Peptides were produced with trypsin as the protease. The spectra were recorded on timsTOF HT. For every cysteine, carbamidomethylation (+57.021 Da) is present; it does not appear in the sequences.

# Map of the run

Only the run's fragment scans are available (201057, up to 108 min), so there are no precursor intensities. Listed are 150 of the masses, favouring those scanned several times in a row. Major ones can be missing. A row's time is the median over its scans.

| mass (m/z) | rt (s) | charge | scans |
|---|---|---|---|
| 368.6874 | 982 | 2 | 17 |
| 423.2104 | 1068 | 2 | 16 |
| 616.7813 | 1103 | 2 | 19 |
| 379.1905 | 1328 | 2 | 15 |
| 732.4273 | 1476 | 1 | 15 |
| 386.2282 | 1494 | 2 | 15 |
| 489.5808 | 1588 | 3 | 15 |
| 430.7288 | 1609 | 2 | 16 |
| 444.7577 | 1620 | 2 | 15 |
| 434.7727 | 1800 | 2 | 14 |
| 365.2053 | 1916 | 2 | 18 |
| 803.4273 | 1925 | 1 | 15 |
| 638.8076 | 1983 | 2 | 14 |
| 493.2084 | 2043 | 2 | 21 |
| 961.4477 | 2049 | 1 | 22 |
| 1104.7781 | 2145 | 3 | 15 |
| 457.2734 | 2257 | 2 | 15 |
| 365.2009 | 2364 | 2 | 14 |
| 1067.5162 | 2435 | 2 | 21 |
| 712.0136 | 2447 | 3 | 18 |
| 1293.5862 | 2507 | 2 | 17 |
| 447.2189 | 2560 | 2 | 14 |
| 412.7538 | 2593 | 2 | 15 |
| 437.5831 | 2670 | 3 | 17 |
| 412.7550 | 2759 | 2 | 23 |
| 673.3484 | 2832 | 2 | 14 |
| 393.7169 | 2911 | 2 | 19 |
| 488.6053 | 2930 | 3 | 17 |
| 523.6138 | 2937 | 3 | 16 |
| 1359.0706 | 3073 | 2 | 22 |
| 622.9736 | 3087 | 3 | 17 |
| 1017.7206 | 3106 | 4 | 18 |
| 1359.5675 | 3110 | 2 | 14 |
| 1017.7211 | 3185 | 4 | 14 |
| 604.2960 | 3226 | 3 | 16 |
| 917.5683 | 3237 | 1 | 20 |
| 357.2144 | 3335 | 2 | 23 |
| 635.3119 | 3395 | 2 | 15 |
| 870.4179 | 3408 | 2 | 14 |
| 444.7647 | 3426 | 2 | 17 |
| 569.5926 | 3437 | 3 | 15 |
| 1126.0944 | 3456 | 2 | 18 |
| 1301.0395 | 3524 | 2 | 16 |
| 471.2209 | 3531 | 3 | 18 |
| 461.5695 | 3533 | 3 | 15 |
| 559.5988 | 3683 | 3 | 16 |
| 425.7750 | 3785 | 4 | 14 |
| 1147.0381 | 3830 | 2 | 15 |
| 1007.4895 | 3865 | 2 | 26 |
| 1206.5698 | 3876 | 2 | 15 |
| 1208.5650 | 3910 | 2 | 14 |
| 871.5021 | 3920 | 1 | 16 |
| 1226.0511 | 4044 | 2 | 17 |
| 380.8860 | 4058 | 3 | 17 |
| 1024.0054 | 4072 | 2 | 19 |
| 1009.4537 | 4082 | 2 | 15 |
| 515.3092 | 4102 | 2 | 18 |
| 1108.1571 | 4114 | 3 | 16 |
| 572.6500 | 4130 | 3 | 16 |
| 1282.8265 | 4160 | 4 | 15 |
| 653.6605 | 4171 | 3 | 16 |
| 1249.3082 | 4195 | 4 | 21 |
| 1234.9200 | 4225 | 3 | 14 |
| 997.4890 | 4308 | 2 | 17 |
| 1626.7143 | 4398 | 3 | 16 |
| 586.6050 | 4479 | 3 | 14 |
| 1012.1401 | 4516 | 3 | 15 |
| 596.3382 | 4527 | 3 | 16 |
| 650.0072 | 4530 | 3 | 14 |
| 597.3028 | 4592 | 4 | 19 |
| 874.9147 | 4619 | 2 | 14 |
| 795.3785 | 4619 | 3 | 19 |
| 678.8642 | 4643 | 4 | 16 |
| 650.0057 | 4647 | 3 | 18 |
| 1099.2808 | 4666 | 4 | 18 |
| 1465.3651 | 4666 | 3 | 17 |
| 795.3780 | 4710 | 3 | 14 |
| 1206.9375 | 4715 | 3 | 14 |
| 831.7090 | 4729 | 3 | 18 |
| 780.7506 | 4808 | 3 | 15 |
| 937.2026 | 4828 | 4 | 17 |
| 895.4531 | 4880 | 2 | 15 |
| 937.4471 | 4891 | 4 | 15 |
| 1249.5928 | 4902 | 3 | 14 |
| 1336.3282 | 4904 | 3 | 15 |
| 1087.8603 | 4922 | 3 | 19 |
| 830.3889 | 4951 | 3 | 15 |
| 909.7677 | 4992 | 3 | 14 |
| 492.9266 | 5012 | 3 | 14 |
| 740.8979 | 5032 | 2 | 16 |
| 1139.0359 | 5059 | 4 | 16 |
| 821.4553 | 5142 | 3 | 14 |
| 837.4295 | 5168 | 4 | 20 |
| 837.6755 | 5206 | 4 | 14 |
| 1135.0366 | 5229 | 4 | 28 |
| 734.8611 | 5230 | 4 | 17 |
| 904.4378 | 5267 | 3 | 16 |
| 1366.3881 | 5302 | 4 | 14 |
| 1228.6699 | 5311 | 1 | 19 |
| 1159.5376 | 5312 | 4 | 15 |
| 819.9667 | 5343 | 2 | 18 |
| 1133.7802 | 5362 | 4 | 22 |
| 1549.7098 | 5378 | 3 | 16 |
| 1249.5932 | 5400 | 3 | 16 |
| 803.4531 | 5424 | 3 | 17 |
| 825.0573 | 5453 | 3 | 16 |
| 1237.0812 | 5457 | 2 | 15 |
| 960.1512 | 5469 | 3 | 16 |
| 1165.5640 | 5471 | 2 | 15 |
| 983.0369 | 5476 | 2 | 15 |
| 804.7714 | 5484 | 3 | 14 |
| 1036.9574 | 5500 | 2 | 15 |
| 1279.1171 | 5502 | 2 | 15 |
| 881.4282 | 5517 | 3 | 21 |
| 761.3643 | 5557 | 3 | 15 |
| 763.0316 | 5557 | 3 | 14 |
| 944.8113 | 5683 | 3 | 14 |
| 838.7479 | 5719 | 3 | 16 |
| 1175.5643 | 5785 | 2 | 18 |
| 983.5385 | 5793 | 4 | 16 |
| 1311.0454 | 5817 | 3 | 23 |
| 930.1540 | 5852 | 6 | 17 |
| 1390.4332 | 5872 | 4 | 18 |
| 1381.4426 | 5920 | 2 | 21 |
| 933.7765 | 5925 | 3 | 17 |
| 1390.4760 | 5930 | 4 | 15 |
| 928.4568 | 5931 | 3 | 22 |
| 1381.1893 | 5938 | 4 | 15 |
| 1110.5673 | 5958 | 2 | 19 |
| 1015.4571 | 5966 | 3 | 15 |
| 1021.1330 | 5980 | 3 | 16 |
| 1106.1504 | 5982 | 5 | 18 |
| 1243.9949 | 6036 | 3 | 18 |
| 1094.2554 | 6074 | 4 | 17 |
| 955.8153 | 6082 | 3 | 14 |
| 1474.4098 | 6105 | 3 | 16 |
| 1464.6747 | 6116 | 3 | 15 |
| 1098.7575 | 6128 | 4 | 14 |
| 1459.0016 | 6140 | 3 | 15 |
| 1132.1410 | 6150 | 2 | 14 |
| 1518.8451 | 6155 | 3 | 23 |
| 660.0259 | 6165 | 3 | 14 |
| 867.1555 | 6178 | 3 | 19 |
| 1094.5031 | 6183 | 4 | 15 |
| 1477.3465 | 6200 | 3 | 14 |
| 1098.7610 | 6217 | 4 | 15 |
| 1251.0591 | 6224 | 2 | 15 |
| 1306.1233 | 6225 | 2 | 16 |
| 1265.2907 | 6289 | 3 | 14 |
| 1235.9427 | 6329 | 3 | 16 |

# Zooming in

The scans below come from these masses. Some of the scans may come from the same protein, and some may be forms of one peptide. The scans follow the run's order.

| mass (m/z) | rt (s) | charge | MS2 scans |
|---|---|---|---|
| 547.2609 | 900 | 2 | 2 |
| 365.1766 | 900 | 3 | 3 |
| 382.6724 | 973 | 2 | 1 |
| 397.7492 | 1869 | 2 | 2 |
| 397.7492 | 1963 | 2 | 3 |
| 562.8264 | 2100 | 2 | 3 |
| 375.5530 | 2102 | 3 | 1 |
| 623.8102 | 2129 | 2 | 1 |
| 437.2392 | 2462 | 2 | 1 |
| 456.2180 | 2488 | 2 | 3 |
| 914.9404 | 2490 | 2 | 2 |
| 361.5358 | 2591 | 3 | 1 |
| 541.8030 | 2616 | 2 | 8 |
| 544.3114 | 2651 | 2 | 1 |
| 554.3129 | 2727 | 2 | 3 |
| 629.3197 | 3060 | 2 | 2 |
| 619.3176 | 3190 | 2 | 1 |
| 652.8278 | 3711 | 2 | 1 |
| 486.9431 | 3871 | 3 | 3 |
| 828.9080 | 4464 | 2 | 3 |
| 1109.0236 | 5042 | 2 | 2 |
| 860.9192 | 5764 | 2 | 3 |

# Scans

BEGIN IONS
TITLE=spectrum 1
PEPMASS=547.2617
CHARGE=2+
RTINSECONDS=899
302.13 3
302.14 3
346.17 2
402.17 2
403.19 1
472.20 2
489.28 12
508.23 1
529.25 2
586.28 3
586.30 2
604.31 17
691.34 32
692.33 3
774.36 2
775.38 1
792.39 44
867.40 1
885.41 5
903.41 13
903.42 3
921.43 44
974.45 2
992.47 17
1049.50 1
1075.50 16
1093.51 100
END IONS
Call: TAETSN[Deamidated]GKER, very strong, 99%
Matched peaks:
m/z 302.13: b3
m/z 346.17: y6++
m/z 472.20: b5-H2O
m/z 489.28: y4
m/z 586.30: y5-H2O
m/z 604.31: y5
m/z 691.34: y6
m/z 792.39: y7
m/z 903.41: y8-H2O
m/z 921.43: y8
m/z 974.45: y9-H2O
m/z 992.47: y9
m/z 1093.51: precursor

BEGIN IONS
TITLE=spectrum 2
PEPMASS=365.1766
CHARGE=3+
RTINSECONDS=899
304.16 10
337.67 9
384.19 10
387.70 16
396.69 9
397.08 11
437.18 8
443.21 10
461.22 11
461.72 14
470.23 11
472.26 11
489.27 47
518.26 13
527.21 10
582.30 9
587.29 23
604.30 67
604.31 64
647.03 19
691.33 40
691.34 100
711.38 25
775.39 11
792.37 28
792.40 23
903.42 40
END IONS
The same neutral mass as scan 1, at another charge and at about the same time. Shared peaks include scan 1's y4, y5, y6 and y7.
Call: TAETSN[Deamidated]GKER, very strong, 99%
Matched peaks:
m/z 304.16: y2
m/z 387.70: y7-H2O++
m/z 396.69: y7++
m/z 461.22: y8++
m/z 472.26: y4-NH3
m/z 489.27: y4
m/z 604.31: y5
m/z 691.34: y6
m/z 792.40: y7
m/z 903.42: y8-H2O

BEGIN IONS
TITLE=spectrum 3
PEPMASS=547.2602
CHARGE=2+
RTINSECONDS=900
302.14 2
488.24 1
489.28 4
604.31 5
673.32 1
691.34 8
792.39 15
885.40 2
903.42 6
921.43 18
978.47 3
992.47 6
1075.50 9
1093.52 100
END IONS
The same neutral mass as scan 2, in a different charge state and at about the same time. Recurring here: scan 2's y4, y5, y6 and y7.
Call: TAETSN[Deamidated]GKER, very strong, 99%
Matched peaks:
m/z 302.14: b3
m/z 489.28: y4
m/z 604.31: y5
m/z 673.32: y6-H2O
m/z 691.34: y6
m/z 792.39: y7
m/z 903.42: y8-H2O
m/z 921.43: y8
m/z 992.47: y9
m/z 1093.52: precursor

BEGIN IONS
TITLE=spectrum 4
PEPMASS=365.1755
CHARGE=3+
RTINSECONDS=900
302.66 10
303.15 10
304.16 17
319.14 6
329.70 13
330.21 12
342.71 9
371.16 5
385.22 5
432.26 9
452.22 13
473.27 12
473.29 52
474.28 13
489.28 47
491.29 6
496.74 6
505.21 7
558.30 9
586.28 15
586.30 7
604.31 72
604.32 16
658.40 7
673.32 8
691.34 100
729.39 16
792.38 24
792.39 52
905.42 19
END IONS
The same neutral mass as scan 3, at another charge and at about the same time. Recurring here: that scan's y4, y5, y6 and y7.
Call: TAETSN[Deamidated]GKER, very strong, 99%
Matched peaks:
m/z 302.66: y5++
m/z 304.16: y2
m/z 432.26: y3
m/z 452.22: y8-H2O++
m/z 489.28: y4
m/z 496.74: y9++
m/z 586.30: y5-H2O
m/z 604.31: y5
m/z 673.32: y6-H2O
m/z 691.34: y6
m/z 792.38: y7

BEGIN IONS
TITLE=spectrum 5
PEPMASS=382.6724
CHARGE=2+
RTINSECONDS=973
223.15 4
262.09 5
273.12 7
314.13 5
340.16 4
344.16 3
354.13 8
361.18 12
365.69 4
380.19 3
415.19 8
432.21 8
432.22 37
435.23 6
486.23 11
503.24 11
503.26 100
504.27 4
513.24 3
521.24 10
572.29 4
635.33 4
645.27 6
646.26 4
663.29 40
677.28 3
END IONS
Call: TCAAADR, very strong, 99%
Matched peaks:
m/z 262.09: b2
m/z 273.12: y2-NH3
m/z 344.16: y3-NH3
m/z 361.18: y3
m/z 415.19: y4-NH3
m/z 432.22: y4
m/z 486.23: y5-NH3
m/z 503.26: y5
m/z 646.26: y6-NH3
m/z 663.29: y6

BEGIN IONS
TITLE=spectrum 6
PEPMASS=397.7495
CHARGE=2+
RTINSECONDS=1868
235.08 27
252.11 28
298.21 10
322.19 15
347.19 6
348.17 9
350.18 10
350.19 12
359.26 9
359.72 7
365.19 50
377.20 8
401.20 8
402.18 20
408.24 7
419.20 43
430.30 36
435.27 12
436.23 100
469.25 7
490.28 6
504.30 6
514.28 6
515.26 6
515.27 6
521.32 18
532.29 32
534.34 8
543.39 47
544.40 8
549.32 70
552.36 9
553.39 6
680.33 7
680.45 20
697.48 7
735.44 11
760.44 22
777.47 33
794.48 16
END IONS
Call: unassigned

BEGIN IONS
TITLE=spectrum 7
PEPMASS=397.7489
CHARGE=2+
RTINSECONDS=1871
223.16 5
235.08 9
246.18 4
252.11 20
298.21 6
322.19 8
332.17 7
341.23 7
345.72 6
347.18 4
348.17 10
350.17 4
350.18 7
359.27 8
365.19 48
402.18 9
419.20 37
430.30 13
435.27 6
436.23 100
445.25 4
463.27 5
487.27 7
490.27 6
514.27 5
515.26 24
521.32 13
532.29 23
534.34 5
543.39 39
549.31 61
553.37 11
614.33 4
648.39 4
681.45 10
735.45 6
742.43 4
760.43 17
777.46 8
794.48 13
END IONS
Call: not identified

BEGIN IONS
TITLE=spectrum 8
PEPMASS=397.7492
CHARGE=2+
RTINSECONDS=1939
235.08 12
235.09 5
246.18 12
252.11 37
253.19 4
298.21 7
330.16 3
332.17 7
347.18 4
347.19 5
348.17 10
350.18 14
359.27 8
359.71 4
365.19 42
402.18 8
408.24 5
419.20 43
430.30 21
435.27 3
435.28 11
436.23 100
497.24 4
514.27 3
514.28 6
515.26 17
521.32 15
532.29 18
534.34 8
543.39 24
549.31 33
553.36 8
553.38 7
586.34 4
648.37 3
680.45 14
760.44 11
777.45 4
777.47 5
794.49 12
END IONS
Call: NHIAVLK, very weak, 25% / NIHAVLK, very weak, 5% / none of these, moderate, 70%
These differ by one swap of neighbours.
Matched peaks for the leading candidate:
m/z 235.08: b2-NH3
m/z 252.11: b2
m/z 347.18: b3-H2O
m/z 348.17: b3-NH3
m/z 359.27: y3
m/z 365.19: b3
m/z 408.24: a4
m/z 419.20: b4-NH3
m/z 430.30: y4
m/z 436.23: b4
m/z 543.39: y5
m/z 680.45: y6
m/z 794.49: precursor

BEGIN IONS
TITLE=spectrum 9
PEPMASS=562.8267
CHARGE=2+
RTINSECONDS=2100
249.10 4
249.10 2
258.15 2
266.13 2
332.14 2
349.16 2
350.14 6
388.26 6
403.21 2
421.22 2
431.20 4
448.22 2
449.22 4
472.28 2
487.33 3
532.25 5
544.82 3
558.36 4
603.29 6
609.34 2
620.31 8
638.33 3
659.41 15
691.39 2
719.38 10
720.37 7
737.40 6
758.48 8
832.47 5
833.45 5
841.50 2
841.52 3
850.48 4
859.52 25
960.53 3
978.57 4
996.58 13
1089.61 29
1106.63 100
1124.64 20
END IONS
Call: QHTVTAVLQK, very strong, 99%
Matched peaks:
m/z 249.10: b2-NH3
m/z 258.15: y2-NH3
m/z 266.13: b2
m/z 349.16: b3-H2O
m/z 350.14: b3-NH3
m/z 388.26: y3
m/z 449.22: b4-NH3
m/z 487.33: y4
m/z 558.36: y5
m/z 638.33: b6
m/z 659.41: y6
m/z 719.38: b7-H2O
m/z 720.37: b7-NH3
m/z 737.40: b7
m/z 758.48: y7
m/z 832.47: b8-H2O
m/z 833.45: b8-NH3
m/z 841.52: y8-H2O
m/z 850.48: b8
m/z 859.52: y8
m/z 960.53: b9-H2O
m/z 978.57: y9-H2O
m/z 996.58: y9
m/z 1124.64: precursor

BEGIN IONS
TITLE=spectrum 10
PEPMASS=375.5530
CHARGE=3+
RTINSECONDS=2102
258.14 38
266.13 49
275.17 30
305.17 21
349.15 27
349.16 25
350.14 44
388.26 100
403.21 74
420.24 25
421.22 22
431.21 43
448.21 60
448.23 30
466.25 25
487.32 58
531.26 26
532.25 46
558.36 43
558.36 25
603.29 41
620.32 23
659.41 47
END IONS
Same neutral mass as scan 9, at another charge and at about the same time. The peaks in common include scan 9's b2, y3, y4, y5 and y6.
Call: QHTVTAVLQK, very strong, 99%
Matched peaks:
m/z 258.14: y2-NH3
m/z 266.13: b2
m/z 275.17: y2
m/z 349.16: b3-H2O
m/z 350.14: b3-NH3
m/z 388.26: y3
m/z 448.23: b4-H2O
m/z 466.25: b4
m/z 487.32: y4
m/z 558.36: y5
m/z 620.32: b6-H2O
m/z 659.41: y6

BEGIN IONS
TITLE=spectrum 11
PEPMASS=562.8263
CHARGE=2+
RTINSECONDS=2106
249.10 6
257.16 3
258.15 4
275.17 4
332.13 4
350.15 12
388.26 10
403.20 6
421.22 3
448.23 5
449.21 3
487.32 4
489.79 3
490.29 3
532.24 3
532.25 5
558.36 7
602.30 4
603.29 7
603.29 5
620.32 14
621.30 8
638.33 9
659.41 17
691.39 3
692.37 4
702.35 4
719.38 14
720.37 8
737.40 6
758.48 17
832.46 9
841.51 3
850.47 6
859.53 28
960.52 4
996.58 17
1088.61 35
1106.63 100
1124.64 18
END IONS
The same precursor as scan 9 and at about the same time. Recurring here: scan 9's b8, y3, y4, y5, y6, y7, y8 and y9.
Call: QHTVTAVLQK, very strong, 99%
Matched peaks:
m/z 249.10: b2-NH3
m/z 257.16: y2-H2O
m/z 258.15: y2-NH3
m/z 275.17: y2
m/z 350.15: b3-NH3
m/z 388.26: y3
m/z 448.23: b4-H2O
m/z 449.21: b4-NH3
m/z 487.32: y4
m/z 489.79: y9-H2O++
m/z 490.29: y9-NH3++
m/z 558.36: y5
m/z 620.32: b6-H2O
m/z 621.30: b6-NH3
m/z 638.33: b6
m/z 659.41: y6
m/z 719.38: b7-H2O
m/z 720.37: b7-NH3
m/z 737.40: b7
m/z 758.48: y7
m/z 832.46: b8-H2O
m/z 841.51: y8-H2O
m/z 850.47: b8
m/z 859.53: y8
m/z 960.52: b9-H2O
m/z 996.58: y9
m/z 1124.64: precursor

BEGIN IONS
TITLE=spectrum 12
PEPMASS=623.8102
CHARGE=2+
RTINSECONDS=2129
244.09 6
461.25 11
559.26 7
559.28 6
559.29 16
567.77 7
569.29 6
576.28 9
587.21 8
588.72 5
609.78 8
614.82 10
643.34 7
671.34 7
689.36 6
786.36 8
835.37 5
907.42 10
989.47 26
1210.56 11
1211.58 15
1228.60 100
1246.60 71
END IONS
Call: EKDGQLDWQK, strong, 95%
Matched peaks:
m/z 461.25: y3
m/z 559.28: y9++
m/z 576.28: y4
m/z 643.34: a6
m/z 671.34: b6
m/z 689.36: y5
m/z 786.36: b7
m/z 989.47: y8
m/z 1246.60: precursor

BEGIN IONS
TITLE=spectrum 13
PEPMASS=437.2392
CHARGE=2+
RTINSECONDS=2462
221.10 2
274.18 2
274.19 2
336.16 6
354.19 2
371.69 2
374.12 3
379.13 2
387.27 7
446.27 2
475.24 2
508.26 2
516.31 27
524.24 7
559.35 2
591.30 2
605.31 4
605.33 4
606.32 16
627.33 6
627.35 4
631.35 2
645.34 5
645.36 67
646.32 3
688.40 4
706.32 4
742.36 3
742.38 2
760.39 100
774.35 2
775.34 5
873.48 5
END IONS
Call: LDEEIVR, very strong, 99%
Matched peaks:
m/z 274.18: y2
m/z 371.69: y6-H2O++
m/z 374.12: DEE internal
m/z 387.27: y3
m/z 516.31: y4
m/z 627.35: y5-H2O
m/z 645.36: y5
m/z 742.38: y6-H2O
m/z 760.39: y6

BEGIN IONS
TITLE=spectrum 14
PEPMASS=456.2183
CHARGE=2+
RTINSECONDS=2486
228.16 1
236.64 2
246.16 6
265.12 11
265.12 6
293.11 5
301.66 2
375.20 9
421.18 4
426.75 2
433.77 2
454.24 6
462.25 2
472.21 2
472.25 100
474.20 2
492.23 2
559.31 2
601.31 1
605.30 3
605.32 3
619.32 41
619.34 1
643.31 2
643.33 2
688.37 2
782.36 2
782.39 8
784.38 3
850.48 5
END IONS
Call: EYFPEAR, very strong, 99%
Matched peaks:
m/z 246.16: y2
m/z 265.12: a2
m/z 293.11: b2
m/z 375.20: y3
m/z 454.24: y4-H2O
m/z 472.25: y4
m/z 601.31: y5-H2O
m/z 619.32: y5
m/z 782.39: y6

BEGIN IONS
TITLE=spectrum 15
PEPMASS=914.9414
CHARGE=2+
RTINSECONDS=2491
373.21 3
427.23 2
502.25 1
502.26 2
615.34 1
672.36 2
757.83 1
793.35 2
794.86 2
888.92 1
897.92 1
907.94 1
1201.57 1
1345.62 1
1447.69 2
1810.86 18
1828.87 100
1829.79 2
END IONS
Call: QLGQGGSGNDTAAGLEPEK, strong, 90%
Matched peaks:
m/z 373.21: y3
m/z 427.23: b4
m/z 502.25: y4
m/z 615.34: y5
m/z 672.36: y6
m/z 1201.57: y12
m/z 1345.62: y14
m/z 1828.87: precursor

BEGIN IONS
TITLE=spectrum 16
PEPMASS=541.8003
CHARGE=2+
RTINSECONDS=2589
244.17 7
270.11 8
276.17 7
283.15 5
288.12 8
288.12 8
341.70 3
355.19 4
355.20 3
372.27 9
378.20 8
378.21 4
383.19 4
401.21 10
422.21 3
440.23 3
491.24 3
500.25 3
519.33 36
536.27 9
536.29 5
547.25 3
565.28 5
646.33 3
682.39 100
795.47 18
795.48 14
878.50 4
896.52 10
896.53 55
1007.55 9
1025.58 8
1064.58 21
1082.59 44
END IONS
Call: GETLYFKPK, very strong, 99%
Matched peaks:
m/z 244.17: y2
m/z 270.11: b3-H2O
m/z 276.17: FK internal
m/z 288.12: b3
m/z 341.70: y5++
m/z 372.27: y3
m/z 378.20: TLY internal
m/z 383.19: b4-H2O
m/z 519.33: y4
m/z 536.29: YFKP internal
m/z 682.39: y5
m/z 795.48: y6
m/z 896.53: y7
m/z 1007.55: y8-H2O
m/z 1025.58: y8
m/z 1082.59: precursor

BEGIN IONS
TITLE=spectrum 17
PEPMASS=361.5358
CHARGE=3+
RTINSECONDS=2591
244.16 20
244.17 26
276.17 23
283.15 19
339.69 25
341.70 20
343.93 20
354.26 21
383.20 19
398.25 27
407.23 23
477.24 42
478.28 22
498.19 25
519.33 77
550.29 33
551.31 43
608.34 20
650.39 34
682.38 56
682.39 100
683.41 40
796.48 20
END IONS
The same neutral mass as scan 16, at another charge and at about the same time. Shared peaks include that scan's y2, y4, y5 and y5++.
Call: GETLYFKPK, very strong, 98%
Matched peaks:
m/z 244.16: y2
m/z 341.70: y5++
m/z 398.25: y6++
m/z 519.33: y4
m/z 682.39: y5

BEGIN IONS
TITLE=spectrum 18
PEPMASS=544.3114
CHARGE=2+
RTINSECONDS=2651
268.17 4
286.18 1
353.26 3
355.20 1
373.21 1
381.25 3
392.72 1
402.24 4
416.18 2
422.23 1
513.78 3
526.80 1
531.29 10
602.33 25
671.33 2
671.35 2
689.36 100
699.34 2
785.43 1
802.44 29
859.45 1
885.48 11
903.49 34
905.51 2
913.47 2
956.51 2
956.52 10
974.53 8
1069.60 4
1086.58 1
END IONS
Call: LATLSAEQVR, very strong, 99%
Matched peaks:
m/z 268.17: b3-H2O
m/z 286.18: b3
m/z 373.21: ATLS internal
m/z 381.25: b4-H2O
m/z 392.72: y7-H2O++
m/z 402.24: y3
m/z 416.18: SAEQ internal
m/z 531.29: y4
m/z 602.33: y5
m/z 671.35: y6-H2O
m/z 689.36: y6
m/z 802.44: y7
m/z 885.48: y8-H2O
m/z 903.49: y8
m/z 956.51: y9-H2O
m/z 974.53: y9

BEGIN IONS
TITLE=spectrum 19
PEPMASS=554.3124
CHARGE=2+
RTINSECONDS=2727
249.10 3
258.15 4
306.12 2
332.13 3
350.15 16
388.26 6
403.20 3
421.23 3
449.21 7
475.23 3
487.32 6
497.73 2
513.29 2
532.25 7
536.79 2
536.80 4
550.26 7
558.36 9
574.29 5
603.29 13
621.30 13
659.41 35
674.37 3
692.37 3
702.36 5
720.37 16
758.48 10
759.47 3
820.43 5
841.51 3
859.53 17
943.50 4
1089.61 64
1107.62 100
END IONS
Relative to scan 10, the neutral mass is about 17.03 Da lighter. The peaks in common include scan 10's y3, y4, y5 and y6. Shifted by that mass: that scan's b2 to 249.10, b4 to 449.21.
Call: [Gln->pyro-Glu]-QHTVTAVLQK, very strong, 99%
Matched peaks:
m/z 249.10: b2
m/z 258.15: y2-NH3
m/z 332.13: b3-H2O
m/z 350.15: b3
m/z 388.26: y3
m/z 449.21: b4
m/z 487.32: y4
m/z 532.25: b5-H2O
m/z 550.26: b5
m/z 558.36: y5
m/z 603.29: b6-H2O
m/z 621.30: b6
m/z 659.41: y6
m/z 692.37: a7
m/z 702.36: b7-H2O
m/z 720.37: b7
m/z 758.48: y7
m/z 841.51: y8-H2O
m/z 859.53: y8
m/z 943.50: b9-H2O
m/z 1107.62: precursor

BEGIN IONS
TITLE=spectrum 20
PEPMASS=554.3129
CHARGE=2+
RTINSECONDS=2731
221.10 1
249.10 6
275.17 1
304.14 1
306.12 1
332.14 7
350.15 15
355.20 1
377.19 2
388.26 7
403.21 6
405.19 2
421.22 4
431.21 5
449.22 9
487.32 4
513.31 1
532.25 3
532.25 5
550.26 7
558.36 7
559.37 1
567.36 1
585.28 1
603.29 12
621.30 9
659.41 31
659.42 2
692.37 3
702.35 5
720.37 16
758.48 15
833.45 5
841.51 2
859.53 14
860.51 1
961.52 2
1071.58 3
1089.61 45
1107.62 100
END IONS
Same precursor as scan 19 and at about the same time. The peaks in common include scan 19's b6, b7, y3, y4, y5, y6, y7 and y8.
Call: [Gln->pyro-Glu]-QHTVTAVLQK, very strong, 99%
Matched peaks:
m/z 221.10: a2
m/z 249.10: b2
m/z 275.17: y2
m/z 332.14: b3-H2O
m/z 350.15: b3
m/z 388.26: y3
m/z 421.22: a4
m/z 431.21: b4-H2O
m/z 449.22: b4
m/z 487.32: y4
m/z 532.25: b5-H2O
m/z 550.26: b5
m/z 558.36: y5
m/z 603.29: b6-H2O
m/z 621.30: b6
m/z 659.41: y6
m/z 692.37: a7
m/z 702.35: b7-H2O
m/z 720.37: b7
m/z 758.48: y7
m/z 833.45: b8
m/z 841.51: y8-H2O
m/z 859.53: y8
m/z 961.52: b9
m/z 1107.62: precursor

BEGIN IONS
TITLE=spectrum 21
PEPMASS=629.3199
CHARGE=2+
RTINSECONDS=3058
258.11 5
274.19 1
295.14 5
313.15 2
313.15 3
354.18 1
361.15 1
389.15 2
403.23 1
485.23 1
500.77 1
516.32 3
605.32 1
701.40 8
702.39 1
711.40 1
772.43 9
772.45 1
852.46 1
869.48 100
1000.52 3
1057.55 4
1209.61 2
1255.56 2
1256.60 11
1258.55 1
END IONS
Call: EAGMPAANIEVR, very strong, 99%
Matched peaks:
m/z 258.11: b3
m/z 274.19: y2
m/z 354.18: PAAN internal
m/z 389.15: b4
m/z 403.23: y3
m/z 500.77: y9++
m/z 516.32: y4
m/z 701.40: y6
m/z 772.43: y7
m/z 852.46: y8-NH3
m/z 869.48: y8
m/z 1000.52: y9
m/z 1057.55: y10

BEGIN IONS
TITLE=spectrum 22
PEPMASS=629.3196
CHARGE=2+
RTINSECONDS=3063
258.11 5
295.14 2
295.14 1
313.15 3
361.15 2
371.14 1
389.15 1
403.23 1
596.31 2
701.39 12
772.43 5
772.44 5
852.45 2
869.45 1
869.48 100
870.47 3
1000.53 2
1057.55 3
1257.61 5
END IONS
The same precursor as scan 21 and at about the same time. Shared peaks include scan 21's b3, b4, y3, y6, y7, y8, y9 and y10.
Call: EAGMPAANIEVR, very strong, 99%
Matched peaks:
m/z 258.11: b3
m/z 361.15: a4
m/z 371.14: b4-H2O
m/z 389.15: b4
m/z 403.23: y3
m/z 596.31: PAANIE internal
m/z 701.39: y6
m/z 772.44: y7
m/z 852.45: y8-NH3
m/z 869.48: y8
m/z 1000.53: y9
m/z 1057.55: y10

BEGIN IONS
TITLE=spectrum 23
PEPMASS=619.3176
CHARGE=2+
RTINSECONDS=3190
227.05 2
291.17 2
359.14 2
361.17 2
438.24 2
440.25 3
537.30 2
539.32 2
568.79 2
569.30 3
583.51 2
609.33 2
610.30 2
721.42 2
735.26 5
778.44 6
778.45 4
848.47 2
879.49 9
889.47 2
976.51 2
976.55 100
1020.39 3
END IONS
Call: TCPTGAIVFGSK, very strong, 99%
Matched peaks:
m/z 291.17: y3
m/z 359.14: b3
m/z 438.24: y4
m/z 440.25: y9++
m/z 537.30: y5
m/z 539.32: PTGAIV internal
m/z 568.79: y11++
m/z 610.30: precursor-H2O++
m/z 721.42: y7
m/z 778.45: y8
m/z 879.49: y9
m/z 976.55: y10

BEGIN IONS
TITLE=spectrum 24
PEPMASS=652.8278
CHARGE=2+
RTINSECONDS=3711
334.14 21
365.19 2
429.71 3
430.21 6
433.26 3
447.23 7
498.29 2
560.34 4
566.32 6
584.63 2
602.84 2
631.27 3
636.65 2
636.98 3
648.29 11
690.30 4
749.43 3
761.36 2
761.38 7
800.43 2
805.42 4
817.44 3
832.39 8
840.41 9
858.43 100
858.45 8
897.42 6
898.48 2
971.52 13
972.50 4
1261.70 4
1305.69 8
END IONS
Call: DAFLPIGDNNTK, strong, 90%
Matched peaks:
m/z 334.14: b3
m/z 447.23: b4
m/z 631.27: y6-NH3
m/z 648.29: y6
m/z 761.38: y7
m/z 840.41: y8-H2O
m/z 858.43: y8
m/z 971.52: y9

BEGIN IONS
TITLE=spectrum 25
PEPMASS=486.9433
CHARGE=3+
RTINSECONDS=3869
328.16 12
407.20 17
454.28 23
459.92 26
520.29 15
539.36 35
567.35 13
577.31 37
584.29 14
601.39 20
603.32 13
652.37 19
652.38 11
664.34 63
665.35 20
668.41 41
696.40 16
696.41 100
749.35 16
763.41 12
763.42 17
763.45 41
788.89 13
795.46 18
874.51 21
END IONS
Call: SRPILEVSGLTMR, very strong, 99%
Matched peaks:
m/z 407.20: y3
m/z 454.28: b4
m/z 520.29: y4
m/z 539.36: a5
m/z 567.35: b5
m/z 577.31: y5
m/z 664.34: y6
m/z 668.41: a6
m/z 696.40: b6
m/z 763.41: y7
m/z 795.46: b7

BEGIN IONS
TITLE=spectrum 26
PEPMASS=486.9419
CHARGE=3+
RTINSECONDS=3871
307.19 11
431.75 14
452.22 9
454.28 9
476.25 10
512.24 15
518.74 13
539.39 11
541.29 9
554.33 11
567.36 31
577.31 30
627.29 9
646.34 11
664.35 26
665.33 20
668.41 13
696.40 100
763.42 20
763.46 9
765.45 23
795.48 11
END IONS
The same precursor as scan 25 and at about the same time. Recurring here: scan 25's b4, b5, b6, b7, y5, y6 and y7.
Call: SRPILEVSGLTMR, strong, 90%
Matched peaks:
m/z 454.28: b4
m/z 567.36: b5
m/z 577.31: y5
m/z 646.34: y6-H2O
m/z 664.35: y6
m/z 696.40: b6
m/z 763.42: y7
m/z 795.48: b7

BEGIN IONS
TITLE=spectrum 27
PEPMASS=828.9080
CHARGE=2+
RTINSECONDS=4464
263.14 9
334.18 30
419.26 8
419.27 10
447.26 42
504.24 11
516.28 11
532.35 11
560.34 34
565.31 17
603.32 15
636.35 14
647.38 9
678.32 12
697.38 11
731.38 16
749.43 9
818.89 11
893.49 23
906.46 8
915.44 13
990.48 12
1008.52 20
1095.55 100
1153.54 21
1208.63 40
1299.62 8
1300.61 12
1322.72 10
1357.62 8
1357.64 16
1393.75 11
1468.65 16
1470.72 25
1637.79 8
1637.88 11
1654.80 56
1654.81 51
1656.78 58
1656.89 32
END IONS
Call: unassigned

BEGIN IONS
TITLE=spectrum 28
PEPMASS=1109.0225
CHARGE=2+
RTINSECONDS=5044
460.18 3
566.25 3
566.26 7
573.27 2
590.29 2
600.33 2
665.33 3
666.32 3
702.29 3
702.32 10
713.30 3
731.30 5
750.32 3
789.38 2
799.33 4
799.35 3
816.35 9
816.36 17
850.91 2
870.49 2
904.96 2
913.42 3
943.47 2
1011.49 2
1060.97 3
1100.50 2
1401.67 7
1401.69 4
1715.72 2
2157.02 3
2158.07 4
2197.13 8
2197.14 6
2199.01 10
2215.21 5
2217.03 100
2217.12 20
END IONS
Call: MAEQLENPPQDWLVFDER, strong, 90%
Matched peaks:
m/z 460.18: b4
m/z 566.26: y4
m/z 573.27: b5
m/z 665.33: y5
m/z 702.32: b6
m/z 799.33: b7-NH3
m/z 816.36: b7
m/z 913.42: b8
m/z 943.47: y15++
m/z 1100.50: precursor-NH3++
m/z 1401.67: y11
m/z 2217.03: precursor

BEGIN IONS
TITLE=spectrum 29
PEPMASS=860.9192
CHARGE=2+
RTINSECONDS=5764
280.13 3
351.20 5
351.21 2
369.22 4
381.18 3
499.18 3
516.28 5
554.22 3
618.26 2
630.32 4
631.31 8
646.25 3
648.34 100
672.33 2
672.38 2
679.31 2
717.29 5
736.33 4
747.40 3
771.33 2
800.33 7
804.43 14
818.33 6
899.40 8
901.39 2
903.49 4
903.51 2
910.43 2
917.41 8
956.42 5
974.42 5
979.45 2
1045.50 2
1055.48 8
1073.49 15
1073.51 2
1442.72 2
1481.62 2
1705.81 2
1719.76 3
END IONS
Call: YGYDFATVGVPGLTFN, very strong, 99%
Matched peaks:
m/z 280.13: y2
m/z 369.22: PGLT internal
m/z 381.18: y3
m/z 499.18: b4
m/z 516.28: PGLTF internal
m/z 630.32: y6-H2O
m/z 631.31: y6-NH3
m/z 646.25: b5
m/z 648.34: y6
m/z 717.29: b6
m/z 747.40: y7
m/z 800.33: b7-H2O
m/z 804.43: y8
m/z 818.33: b7
m/z 899.40: b8-H2O
m/z 903.49: y9
m/z 917.41: b8
m/z 956.42: b9-H2O
m/z 974.42: b9
m/z 1045.50: a10
m/z 1055.48: b10-H2O
m/z 1073.49: b10

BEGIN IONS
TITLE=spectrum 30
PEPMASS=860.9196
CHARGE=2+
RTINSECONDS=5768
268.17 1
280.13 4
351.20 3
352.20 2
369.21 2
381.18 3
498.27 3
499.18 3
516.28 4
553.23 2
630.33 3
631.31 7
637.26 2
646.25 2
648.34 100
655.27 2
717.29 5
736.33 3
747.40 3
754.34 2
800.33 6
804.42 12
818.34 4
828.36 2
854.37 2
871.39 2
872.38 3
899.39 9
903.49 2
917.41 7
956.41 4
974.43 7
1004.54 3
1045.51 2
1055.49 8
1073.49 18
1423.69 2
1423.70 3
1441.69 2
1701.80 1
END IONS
The same precursor as scan 29 and at about the same time. Recurring here: scan 29's b9, b10, y2, y3, y6, y7, y8 and y9.
Call: YGYDFATVGVPGLTFN, very strong, 99%
Matched peaks:
m/z 268.17: PGL internal
m/z 280.13: y2
m/z 369.21: PGLT internal
m/z 381.18: y3
m/z 499.18: b4
m/z 516.28: PGLTF internal
m/z 630.33: y6-H2O
m/z 631.31: y6-NH3
m/z 646.25: b5
m/z 648.34: y6
m/z 717.29: b6
m/z 747.40: y7
m/z 800.33: b7-H2O
m/z 804.42: y8
m/z 818.34: b7
m/z 899.39: b8-H2O
m/z 903.49: y9
m/z 917.41: b8
m/z 956.41: b9-H2O
m/z 974.43: b9
m/z 1004.54: y10
m/z 1045.51: a10
m/z 1055.49: b10-H2O
m/z 1073.49: b10
m/z 1423.69: b14-H2O
m/z 1441.69: b14

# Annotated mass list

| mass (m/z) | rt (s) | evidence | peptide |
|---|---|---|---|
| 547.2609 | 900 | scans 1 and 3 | TAETSN[Deamidated]GKER |
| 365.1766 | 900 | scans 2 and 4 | TAETSN[Deamidated]GKER |
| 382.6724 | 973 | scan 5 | TCAAADR |
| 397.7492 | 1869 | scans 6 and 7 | not assigned |
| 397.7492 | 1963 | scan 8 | NHIAVLK (only a guess) |
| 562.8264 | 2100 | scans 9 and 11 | QHTVTAVLQK |
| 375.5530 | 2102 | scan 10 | QHTVTAVLQK |
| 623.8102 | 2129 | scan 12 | EKDGQLDWQK |
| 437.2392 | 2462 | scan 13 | LDEEIVR |
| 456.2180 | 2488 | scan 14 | EYFPEAR |
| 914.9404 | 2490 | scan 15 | QLGQGGSGNDTAAGLEPEK |
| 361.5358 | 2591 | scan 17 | GETLYFKPK |
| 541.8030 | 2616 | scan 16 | GETLYFKPK |
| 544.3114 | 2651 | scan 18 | LATLSAEQVR |
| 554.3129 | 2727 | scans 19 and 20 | [Gln->pyro-Glu]-QHTVTAVLQK |
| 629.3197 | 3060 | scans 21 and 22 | EAGMPAANIEVR |
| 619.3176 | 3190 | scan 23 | TCPTGAIVFGSK |
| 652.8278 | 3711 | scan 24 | DAFLPIGDNNTK |
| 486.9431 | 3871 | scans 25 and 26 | SRPILEVSGLTMR |
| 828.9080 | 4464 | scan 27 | not assigned |
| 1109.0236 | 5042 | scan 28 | MAEQLENPPQDWLVFDER |
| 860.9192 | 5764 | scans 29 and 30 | YGYDFATVGVPGLTFN |